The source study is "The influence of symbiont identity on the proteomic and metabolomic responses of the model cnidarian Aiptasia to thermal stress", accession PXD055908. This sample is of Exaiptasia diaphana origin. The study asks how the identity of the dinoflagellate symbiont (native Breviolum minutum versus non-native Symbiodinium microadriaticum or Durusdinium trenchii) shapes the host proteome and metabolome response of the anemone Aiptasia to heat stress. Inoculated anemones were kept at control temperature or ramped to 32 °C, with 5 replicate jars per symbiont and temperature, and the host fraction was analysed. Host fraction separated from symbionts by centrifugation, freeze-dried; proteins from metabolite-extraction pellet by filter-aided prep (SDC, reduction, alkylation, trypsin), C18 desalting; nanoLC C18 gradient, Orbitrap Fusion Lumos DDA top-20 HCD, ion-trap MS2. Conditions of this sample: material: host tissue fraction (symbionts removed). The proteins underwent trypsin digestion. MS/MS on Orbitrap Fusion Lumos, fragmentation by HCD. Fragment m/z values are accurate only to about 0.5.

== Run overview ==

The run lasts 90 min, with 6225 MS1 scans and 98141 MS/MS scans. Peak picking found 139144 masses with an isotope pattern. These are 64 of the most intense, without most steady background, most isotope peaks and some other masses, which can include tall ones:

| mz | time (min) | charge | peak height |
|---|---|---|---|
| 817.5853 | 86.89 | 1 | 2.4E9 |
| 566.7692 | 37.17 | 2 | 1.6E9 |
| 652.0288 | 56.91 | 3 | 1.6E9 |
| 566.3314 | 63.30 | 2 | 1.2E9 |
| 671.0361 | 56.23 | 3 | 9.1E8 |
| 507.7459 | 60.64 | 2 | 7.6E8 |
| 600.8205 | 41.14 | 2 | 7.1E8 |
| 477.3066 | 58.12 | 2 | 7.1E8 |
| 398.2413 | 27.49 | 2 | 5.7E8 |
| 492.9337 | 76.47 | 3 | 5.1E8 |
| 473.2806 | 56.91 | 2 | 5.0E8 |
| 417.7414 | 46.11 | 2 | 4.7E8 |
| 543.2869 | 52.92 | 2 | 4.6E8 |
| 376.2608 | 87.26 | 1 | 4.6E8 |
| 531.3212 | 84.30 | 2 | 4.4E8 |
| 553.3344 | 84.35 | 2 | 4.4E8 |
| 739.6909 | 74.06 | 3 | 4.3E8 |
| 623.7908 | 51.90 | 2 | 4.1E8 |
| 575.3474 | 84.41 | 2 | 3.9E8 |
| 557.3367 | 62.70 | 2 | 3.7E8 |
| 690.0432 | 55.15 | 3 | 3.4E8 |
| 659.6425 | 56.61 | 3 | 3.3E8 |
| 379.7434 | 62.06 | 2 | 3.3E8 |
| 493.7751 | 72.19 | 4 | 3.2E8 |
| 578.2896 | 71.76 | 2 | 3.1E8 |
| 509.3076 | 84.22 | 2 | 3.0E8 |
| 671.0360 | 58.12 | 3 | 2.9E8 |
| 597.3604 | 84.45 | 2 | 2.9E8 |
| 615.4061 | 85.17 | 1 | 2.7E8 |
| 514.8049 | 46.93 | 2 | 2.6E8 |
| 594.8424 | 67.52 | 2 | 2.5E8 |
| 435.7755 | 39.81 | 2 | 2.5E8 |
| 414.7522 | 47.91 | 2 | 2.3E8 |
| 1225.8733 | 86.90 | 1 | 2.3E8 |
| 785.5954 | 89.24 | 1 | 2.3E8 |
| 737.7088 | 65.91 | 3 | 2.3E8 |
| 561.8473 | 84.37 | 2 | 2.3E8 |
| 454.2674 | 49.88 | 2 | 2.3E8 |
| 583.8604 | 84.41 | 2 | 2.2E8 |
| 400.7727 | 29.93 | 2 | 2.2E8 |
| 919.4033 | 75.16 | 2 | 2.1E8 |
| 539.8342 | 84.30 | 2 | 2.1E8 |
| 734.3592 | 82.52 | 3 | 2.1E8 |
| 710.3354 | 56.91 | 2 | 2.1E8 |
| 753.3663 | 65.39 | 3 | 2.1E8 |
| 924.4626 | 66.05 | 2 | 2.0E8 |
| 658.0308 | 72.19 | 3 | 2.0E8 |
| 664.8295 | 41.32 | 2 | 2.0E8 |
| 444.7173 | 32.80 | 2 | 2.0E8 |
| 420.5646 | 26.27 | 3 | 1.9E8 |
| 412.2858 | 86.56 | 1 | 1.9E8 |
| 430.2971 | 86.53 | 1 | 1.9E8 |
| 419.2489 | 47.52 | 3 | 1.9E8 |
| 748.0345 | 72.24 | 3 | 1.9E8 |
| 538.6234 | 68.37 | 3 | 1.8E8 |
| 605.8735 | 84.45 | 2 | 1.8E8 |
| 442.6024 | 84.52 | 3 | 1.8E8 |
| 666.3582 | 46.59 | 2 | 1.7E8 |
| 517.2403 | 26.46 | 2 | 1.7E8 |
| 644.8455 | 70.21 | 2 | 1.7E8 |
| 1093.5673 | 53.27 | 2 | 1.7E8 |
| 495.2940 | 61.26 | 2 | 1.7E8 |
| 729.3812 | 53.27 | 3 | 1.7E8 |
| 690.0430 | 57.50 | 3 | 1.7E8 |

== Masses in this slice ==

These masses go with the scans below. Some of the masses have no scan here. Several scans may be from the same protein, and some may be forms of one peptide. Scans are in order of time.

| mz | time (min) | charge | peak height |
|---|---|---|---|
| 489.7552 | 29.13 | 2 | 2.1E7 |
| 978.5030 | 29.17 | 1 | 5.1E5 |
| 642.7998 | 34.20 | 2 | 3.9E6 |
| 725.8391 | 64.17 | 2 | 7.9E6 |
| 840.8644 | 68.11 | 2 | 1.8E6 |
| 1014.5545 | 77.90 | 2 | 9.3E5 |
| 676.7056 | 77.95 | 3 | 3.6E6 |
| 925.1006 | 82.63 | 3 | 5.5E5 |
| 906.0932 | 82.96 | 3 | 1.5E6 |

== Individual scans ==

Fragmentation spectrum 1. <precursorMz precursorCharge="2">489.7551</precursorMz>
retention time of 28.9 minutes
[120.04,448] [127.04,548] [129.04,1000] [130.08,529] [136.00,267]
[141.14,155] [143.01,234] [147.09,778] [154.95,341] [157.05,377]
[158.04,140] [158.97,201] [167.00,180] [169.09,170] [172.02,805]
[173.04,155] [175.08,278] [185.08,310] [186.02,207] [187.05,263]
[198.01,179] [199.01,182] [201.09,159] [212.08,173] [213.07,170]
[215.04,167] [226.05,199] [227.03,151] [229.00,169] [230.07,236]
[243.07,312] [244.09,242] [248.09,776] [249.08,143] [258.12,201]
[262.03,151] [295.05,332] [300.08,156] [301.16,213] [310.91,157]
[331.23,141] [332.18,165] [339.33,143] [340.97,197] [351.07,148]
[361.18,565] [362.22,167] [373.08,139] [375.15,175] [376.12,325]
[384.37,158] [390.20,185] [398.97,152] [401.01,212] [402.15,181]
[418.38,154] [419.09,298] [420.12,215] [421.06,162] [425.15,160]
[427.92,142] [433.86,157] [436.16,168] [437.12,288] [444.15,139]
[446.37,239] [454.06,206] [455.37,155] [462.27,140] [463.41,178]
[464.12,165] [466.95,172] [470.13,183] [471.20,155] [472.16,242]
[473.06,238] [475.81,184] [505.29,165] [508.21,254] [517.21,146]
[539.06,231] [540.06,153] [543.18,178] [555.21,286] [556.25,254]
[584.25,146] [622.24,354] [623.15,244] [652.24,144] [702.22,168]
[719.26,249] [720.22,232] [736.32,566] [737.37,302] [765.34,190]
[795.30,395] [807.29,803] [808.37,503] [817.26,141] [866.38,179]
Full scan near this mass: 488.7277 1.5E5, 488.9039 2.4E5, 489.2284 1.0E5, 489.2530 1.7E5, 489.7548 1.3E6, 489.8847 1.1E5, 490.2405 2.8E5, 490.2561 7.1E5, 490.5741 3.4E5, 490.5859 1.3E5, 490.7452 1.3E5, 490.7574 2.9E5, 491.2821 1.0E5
Proposed peptide: GNANNFLTK - 0.99
From: BPTI/Kunitz inhibitor domain-containing protein (A0A913XHY7)
Ions assigned:
mz,ion
120.04,immonium F
129.04,y1-18
147.09,y1
154.95,b2-17
172.02,b2
215.04,a3
226.05,b3-17
230.07,y2-18
243.07,b3
248.09,y2
361.18,y3
362.22,y3 13C
454.06,b5-17
508.21,y4
622.24,y5
736.32,y6
737.37,y6 13C
807.29,y7
808.37,y7 13C

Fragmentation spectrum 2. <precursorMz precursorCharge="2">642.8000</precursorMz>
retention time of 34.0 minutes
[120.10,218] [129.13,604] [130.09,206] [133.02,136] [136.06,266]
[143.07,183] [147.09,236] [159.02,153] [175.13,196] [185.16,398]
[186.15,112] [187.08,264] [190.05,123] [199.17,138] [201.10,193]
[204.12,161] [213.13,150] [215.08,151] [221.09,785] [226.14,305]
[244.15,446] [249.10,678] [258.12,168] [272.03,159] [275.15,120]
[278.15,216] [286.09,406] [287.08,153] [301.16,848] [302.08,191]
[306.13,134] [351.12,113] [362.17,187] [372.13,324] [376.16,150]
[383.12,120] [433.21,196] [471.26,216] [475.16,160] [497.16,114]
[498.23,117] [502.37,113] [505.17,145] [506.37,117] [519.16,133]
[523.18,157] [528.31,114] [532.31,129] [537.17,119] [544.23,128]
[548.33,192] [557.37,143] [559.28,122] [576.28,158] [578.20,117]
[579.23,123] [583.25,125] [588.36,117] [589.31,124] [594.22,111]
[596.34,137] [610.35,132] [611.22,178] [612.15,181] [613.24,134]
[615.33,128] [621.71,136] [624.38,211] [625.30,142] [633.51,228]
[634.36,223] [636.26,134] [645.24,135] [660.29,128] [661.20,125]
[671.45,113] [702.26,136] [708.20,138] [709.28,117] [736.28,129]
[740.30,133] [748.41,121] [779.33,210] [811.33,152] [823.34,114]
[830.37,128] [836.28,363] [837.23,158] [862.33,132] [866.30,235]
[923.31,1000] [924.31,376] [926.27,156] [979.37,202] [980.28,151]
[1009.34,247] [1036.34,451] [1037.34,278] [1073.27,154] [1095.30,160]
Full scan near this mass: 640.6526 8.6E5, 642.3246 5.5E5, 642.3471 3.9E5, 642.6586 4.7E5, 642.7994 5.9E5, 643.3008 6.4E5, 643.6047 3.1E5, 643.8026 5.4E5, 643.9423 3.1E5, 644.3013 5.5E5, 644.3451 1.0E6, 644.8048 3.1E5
Proposed peptide: TFISGAC(+57.02)D(+57.02)ASAK - 0.55; alternatively TFISGAC(+57.02)DASAK(+57.02) - 0.05
From: Uncharacterized protein (A0A913XUB9), if the peptide is right
Ions assigned (top candidate):
mz,ion
120.10,immonium F
129.13,y1-18
147.09,y1
201.10,y2-17
221.09,a2
249.10,b2
362.17,b3
376.16,y4
548.33,y5
708.20,y6
779.33,y7
836.28,y8
837.23,y8 13C
923.31,y9
924.31,y9 13C
1036.34,y10
1037.34,y10 13C

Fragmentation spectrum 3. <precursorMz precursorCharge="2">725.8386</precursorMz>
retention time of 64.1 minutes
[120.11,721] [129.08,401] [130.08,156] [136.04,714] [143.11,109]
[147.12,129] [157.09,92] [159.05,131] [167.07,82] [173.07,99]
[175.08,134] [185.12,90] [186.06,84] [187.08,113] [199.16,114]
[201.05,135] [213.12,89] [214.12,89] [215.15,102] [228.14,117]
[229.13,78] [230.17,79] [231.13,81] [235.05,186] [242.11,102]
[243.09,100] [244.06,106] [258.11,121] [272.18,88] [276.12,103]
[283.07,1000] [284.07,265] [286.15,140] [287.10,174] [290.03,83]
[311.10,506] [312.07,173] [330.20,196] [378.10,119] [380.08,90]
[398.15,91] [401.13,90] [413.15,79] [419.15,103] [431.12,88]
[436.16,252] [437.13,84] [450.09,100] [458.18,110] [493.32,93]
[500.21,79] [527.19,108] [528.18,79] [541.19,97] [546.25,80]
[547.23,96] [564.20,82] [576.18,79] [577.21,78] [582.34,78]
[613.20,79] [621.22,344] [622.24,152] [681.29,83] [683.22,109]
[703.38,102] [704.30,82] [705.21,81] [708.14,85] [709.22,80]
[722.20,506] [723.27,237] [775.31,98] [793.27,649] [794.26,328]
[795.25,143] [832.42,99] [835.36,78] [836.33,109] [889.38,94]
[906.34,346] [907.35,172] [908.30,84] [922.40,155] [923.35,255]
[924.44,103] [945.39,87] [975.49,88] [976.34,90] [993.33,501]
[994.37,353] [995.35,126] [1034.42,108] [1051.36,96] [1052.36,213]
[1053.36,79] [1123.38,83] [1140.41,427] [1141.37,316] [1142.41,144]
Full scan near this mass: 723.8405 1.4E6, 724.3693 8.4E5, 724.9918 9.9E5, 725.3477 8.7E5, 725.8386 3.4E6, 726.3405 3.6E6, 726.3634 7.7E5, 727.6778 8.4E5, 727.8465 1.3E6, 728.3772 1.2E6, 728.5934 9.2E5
Proposed peptide: FYFSLATGQC(+57.02)EK - 0.99
From: a variant or close relative of BPTI/Kunitz inhibitor domain-containing protein (A0A913XHY7)
Ions assigned:
mz,ion
129.08,y1-18
136.04,immonium Y
147.12,y1
258.11,y2-18
276.12,y2
283.07,a2
311.10,b2
436.16,y3
437.13,y3 13C
458.18,b3
527.19,b4-18
564.20,y4
621.22,y5
622.24,y5 13C
722.20,y6
723.27,y6 13C
775.31,y7-18
793.27,y7
794.26,y7 13C
889.38,y8-17
906.34,y8
907.35,y8 13C
976.34,y9-17
993.33,y9
994.37,y9 13C
1140.41,y10
1141.37,y10 13C

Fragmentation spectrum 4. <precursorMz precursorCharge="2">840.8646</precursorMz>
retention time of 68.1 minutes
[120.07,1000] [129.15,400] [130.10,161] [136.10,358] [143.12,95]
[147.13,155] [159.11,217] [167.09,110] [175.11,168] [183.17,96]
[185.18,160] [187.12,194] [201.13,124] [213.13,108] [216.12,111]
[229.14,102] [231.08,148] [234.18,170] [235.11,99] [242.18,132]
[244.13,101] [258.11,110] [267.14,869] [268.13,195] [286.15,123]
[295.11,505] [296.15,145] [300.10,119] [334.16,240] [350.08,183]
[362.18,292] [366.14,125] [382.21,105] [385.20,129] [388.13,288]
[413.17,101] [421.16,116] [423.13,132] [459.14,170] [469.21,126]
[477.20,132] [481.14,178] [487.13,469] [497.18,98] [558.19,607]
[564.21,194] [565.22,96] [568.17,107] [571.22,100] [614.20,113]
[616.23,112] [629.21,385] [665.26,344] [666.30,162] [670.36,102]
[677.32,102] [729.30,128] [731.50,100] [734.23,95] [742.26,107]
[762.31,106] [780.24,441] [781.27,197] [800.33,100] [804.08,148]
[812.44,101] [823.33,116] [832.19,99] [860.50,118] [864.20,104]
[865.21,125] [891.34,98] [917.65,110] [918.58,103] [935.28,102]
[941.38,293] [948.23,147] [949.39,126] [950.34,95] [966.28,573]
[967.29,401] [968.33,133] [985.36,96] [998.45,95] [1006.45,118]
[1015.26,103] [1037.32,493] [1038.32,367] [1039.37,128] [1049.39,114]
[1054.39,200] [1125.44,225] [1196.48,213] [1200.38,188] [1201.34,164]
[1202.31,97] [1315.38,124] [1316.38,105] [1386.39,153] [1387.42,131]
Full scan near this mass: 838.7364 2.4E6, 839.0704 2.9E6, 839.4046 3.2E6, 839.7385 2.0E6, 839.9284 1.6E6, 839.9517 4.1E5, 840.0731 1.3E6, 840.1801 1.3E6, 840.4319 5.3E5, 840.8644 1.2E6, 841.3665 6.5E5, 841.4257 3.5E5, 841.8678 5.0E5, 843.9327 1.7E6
Proposed peptide: FFADYAWDTSDGASK - 0.99
From: Uncharacterized protein (A0A913Y5G4)
Ions assigned:
mz,ion
129.15,y1-18
136.10,immonium Y
147.13,y1
159.11,immonium W
234.18,y2
267.14,a2
295.11,b2
362.18,y4
366.14,b3
459.14,y5-18
477.20,y5
481.14,b4
564.21,y6
565.22,y6 13C
616.23,a5
665.26,y7
666.30,y7 13C
780.24,y8
781.27,y8 13C
966.28,y9
967.29,y9 13C
1037.32,y10
1038.32,y10 13C
1200.38,y11
1201.34,y11 13C
1315.38,y12
1316.38,y12 13C
1386.39,y13
1387.42,y13 13C

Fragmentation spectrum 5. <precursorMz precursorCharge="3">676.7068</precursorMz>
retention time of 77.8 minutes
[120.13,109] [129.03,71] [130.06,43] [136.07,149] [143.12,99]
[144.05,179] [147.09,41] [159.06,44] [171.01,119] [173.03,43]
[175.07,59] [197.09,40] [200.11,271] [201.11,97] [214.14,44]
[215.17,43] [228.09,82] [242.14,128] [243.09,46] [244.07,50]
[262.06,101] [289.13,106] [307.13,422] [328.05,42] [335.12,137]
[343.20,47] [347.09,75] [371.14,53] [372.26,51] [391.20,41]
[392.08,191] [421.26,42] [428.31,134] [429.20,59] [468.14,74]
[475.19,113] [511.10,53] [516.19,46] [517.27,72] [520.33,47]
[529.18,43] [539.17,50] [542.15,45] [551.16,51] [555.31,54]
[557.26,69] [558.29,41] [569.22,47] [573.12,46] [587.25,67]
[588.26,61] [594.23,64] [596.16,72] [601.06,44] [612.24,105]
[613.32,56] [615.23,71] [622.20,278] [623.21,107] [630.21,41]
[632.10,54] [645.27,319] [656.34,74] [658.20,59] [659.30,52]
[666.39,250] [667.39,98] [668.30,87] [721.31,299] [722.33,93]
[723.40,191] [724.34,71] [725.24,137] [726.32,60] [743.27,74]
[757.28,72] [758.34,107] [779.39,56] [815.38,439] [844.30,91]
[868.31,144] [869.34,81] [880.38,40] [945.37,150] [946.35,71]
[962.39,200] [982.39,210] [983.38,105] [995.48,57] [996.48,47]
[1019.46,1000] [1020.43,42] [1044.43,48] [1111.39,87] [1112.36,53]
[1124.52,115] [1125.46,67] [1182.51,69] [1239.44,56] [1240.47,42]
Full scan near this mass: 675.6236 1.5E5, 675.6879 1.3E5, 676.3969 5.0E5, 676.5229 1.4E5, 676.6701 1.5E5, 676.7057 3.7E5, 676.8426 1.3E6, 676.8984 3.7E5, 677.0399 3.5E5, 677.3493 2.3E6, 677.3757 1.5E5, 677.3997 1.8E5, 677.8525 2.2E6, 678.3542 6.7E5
Proposed peptide: (+57.02)-IAADTTLLQVTSTVEPVGR - 0.35
From: Uncharacterized protein (A0A913XUB9), if the peptide is right
Ions assigned:
mz,ion
143.12,a1
171.01,b1
175.07,y1
242.14,b2
428.31,y4 or b4
529.18,b5
557.26,y5
612.24,b6-18
613.32,b6-18 13C
630.21,b6
656.34,y6
725.24,b7-18
726.32,b7-18 13C
743.27,b7
757.28,y7
844.30,y8
945.37,y9
946.35,y9 13C
1044.43,y10

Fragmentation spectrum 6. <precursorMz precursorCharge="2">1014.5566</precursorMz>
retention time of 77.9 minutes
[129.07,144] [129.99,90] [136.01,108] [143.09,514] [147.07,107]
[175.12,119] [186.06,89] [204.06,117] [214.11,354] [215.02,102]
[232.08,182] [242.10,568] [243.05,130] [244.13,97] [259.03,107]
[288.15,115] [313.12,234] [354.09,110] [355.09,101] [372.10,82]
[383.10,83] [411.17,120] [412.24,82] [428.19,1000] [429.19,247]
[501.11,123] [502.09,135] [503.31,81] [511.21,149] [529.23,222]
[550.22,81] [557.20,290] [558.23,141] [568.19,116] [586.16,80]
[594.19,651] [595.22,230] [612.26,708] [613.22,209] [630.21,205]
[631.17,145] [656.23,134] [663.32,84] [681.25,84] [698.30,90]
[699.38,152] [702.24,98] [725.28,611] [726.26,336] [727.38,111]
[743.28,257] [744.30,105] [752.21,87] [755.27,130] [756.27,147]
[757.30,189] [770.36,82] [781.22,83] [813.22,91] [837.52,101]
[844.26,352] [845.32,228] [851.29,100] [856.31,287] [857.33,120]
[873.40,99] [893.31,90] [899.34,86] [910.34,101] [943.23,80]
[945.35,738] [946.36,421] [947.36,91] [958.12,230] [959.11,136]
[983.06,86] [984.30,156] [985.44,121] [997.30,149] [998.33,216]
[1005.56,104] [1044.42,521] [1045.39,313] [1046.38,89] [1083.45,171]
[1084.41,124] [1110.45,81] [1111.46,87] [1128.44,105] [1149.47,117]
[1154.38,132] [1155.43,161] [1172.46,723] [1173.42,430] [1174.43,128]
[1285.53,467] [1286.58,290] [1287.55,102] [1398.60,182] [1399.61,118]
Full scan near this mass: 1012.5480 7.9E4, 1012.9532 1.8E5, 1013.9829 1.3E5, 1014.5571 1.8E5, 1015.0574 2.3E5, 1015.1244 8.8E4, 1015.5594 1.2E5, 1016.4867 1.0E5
Proposed peptide: (+57.02)-IAADTTLLQVTSTVEPVGR - 0.45
From: Uncharacterized protein (A0A913XUB9), if the peptide is right
Ions assigned:
mz,ion
143.09,a1
175.12,y1
214.11,a2
232.08,y2
242.10,b2
313.12,b3 or y3-18
428.19,y4 or b4
501.11,a5
511.21,b5-18
529.23,b5
557.20,y5
558.23,y5 13C
612.26,b6-18
613.22,b6-18 13C
630.21,b6
656.23,y6
725.28,b7-18
726.26,b7-18 13C
743.28,b7
744.30,b7 13C
757.30,y7
844.26,y8
845.32,y8 13C
856.31,b8
857.33,b8 13C
945.35,y9
946.36,y9 13C
984.30,b9
985.44,b9 13C
1005.56,parent-18^2
1044.42,y10
1045.39,y10 13C
1083.45,b10
1084.41,b10 13C
1155.43,y11-17
1172.46,y11
1173.42,y11 13C
1285.53,y12
1286.58,y12 13C
1398.60,y13
1399.61,y13 13C

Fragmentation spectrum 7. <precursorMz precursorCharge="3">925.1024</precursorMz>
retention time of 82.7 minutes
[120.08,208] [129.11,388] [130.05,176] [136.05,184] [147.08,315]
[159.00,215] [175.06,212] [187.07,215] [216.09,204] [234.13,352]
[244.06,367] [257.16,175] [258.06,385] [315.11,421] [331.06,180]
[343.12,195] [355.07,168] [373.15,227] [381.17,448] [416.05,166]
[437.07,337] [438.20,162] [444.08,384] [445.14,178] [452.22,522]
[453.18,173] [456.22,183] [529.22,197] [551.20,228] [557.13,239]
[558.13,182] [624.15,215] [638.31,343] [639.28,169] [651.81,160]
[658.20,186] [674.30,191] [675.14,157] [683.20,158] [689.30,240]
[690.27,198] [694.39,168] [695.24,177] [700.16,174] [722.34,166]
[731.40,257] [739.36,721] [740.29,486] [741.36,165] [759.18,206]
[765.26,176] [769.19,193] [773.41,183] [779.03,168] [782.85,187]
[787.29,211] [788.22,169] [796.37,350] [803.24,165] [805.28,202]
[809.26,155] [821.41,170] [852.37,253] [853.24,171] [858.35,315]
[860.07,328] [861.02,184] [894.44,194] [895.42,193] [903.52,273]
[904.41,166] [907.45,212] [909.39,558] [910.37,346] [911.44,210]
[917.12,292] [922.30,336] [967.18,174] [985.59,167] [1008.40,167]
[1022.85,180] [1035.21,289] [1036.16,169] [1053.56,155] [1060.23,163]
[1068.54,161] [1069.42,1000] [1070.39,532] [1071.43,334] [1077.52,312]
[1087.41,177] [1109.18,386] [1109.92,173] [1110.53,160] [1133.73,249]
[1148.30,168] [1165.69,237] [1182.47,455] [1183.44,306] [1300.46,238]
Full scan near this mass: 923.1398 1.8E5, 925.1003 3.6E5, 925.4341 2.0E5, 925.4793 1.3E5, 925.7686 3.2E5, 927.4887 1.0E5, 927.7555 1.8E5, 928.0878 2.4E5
Proposed peptide: ADQELTM(+15.99)YSH(+57.02)DNIIC(+57.02)GITSVAFSK - 0.50; alternatively ADQELTM(+15.99)YSHD(+57.02)NIIC(+57.02)GITSVAFSK - 0.20
From: Uncharacterized protein (A0A913XUB9), if the peptide is right
Ions assigned (top candidate):
mz,ion
120.08,immonium F
129.11,y1-18
136.05,immonium Y
147.08,y1
159.00,a2
187.07,b2
216.09,y2-18
234.13,y2
315.11,b3
381.17,y3
444.08,b4
452.22,y4
453.18,y4 13C
529.22,a5
551.20,y5
557.13,b5
638.31,y6
639.28,y6 13C
658.20,b6
722.34,y7-17
739.36,y7
787.29,b7-18 or b13-18^2
796.37,b13^2
805.28,b7
852.37,y8
853.24,y8 13C
860.07,y15^2
903.52,y16^2
909.39,y9
910.37,y9 13C
1068.54,b18^2
1069.42,y10
1070.39,y10 13C
1109.18,y19^2
1165.69,y20^2
1182.47,y11
1183.44,y11 13C

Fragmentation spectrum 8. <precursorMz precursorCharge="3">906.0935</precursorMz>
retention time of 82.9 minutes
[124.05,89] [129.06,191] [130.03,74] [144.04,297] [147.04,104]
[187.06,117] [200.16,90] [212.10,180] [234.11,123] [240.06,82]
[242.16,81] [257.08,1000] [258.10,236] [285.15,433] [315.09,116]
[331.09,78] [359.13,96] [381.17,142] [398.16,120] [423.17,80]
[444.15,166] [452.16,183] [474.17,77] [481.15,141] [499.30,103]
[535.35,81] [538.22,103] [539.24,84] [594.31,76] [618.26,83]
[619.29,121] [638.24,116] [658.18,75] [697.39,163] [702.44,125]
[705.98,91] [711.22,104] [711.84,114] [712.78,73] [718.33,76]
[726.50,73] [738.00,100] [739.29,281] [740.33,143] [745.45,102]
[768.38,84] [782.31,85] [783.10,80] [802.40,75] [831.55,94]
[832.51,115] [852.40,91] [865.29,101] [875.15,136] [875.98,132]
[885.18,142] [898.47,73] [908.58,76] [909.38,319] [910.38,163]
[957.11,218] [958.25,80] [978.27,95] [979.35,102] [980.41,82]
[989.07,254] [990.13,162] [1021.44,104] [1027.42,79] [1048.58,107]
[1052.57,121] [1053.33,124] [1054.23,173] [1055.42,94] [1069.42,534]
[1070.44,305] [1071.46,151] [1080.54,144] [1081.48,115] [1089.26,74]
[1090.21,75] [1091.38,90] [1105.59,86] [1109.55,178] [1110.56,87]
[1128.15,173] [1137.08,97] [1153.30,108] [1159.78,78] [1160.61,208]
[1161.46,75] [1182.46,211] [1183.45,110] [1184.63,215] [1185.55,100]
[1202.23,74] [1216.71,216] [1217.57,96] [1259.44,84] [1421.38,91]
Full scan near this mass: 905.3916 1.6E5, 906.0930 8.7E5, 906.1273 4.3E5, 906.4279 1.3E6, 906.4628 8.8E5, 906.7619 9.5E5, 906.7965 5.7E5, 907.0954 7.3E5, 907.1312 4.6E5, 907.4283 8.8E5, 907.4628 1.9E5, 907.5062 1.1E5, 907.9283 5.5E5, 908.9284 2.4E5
Proposed peptide: ADQELTM(+15.99)YSHDNIIC(+57.02)GITSVAFSK - 0.99
From: Uncharacterized protein (A0A913XUB9)
Ions assigned:
mz,ion
147.04,y1
187.06,b2
234.11,y2
315.09,b3
381.17,y3
444.15,b4
452.16,y4
535.35,y10^2
638.24,y6
658.18,b6
711.22,b12^2
739.29,y7
740.33,y7 13C
831.55,y15^2
852.40,y8
875.15,y16^2
909.38,y9
910.38,y9 13C
1027.42,a9
1069.42,y10
1070.44,y10 13C
1080.54,y19^2
1137.08,y20^2
1182.46,y11
1183.45,y11 13C
1421.38,b12

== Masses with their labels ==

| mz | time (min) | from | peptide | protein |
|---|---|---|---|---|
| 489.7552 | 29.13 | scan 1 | GNANNFLTK | BPTI/Kunitz inhibitor domain-containing protein (A0A913XHY7) |
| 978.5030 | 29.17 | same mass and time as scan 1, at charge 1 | GNANNFLTK | BPTI/Kunitz inhibitor domain-containing protein (A0A913XHY7) |
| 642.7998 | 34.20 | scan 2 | TFISGAC(+57.02)D(+57.02)ASAK (uncertain) | Uncharacterized protein (A0A913XUB9), if the peptide is right |
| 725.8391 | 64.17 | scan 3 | FYFSLATGQC(+57.02)EK | a variant or close relative of BPTI/Kunitz inhibitor domain-containing protein (A0A913XHY7) |
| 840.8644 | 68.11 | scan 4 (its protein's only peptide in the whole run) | FFADYAWDTSDGASK | Uncharacterized protein (A0A913Y5G4) (rests on one peptide) |
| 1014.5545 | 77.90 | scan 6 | (+57.02)-IAADTTLLQVTSTVEPVGR (only a guess) | Uncharacterized protein (A0A913XUB9), if the peptide is right |
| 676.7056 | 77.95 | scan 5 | (+57.02)-IAADTTLLQVTSTVEPVGR (only a guess) | Uncharacterized protein (A0A913XUB9), if the peptide is right |
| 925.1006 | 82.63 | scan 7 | ADQELTM(+15.99)YSH(+57.02)DNIIC(+57.02)GITSVAFSK (uncertain) | Uncharacterized protein (A0A913XUB9), if the peptide is right |
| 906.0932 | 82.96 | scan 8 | ADQELTM(+15.99)YSHDNIIC(+57.02)GITSVAFSK | Uncharacterized protein (A0A913XUB9) |

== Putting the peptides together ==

- Scans 1 and 3: 2 peptides of BPTI/Kunitz inhibitor domain-containing protein (A0A913XHY7) or of its close relatives.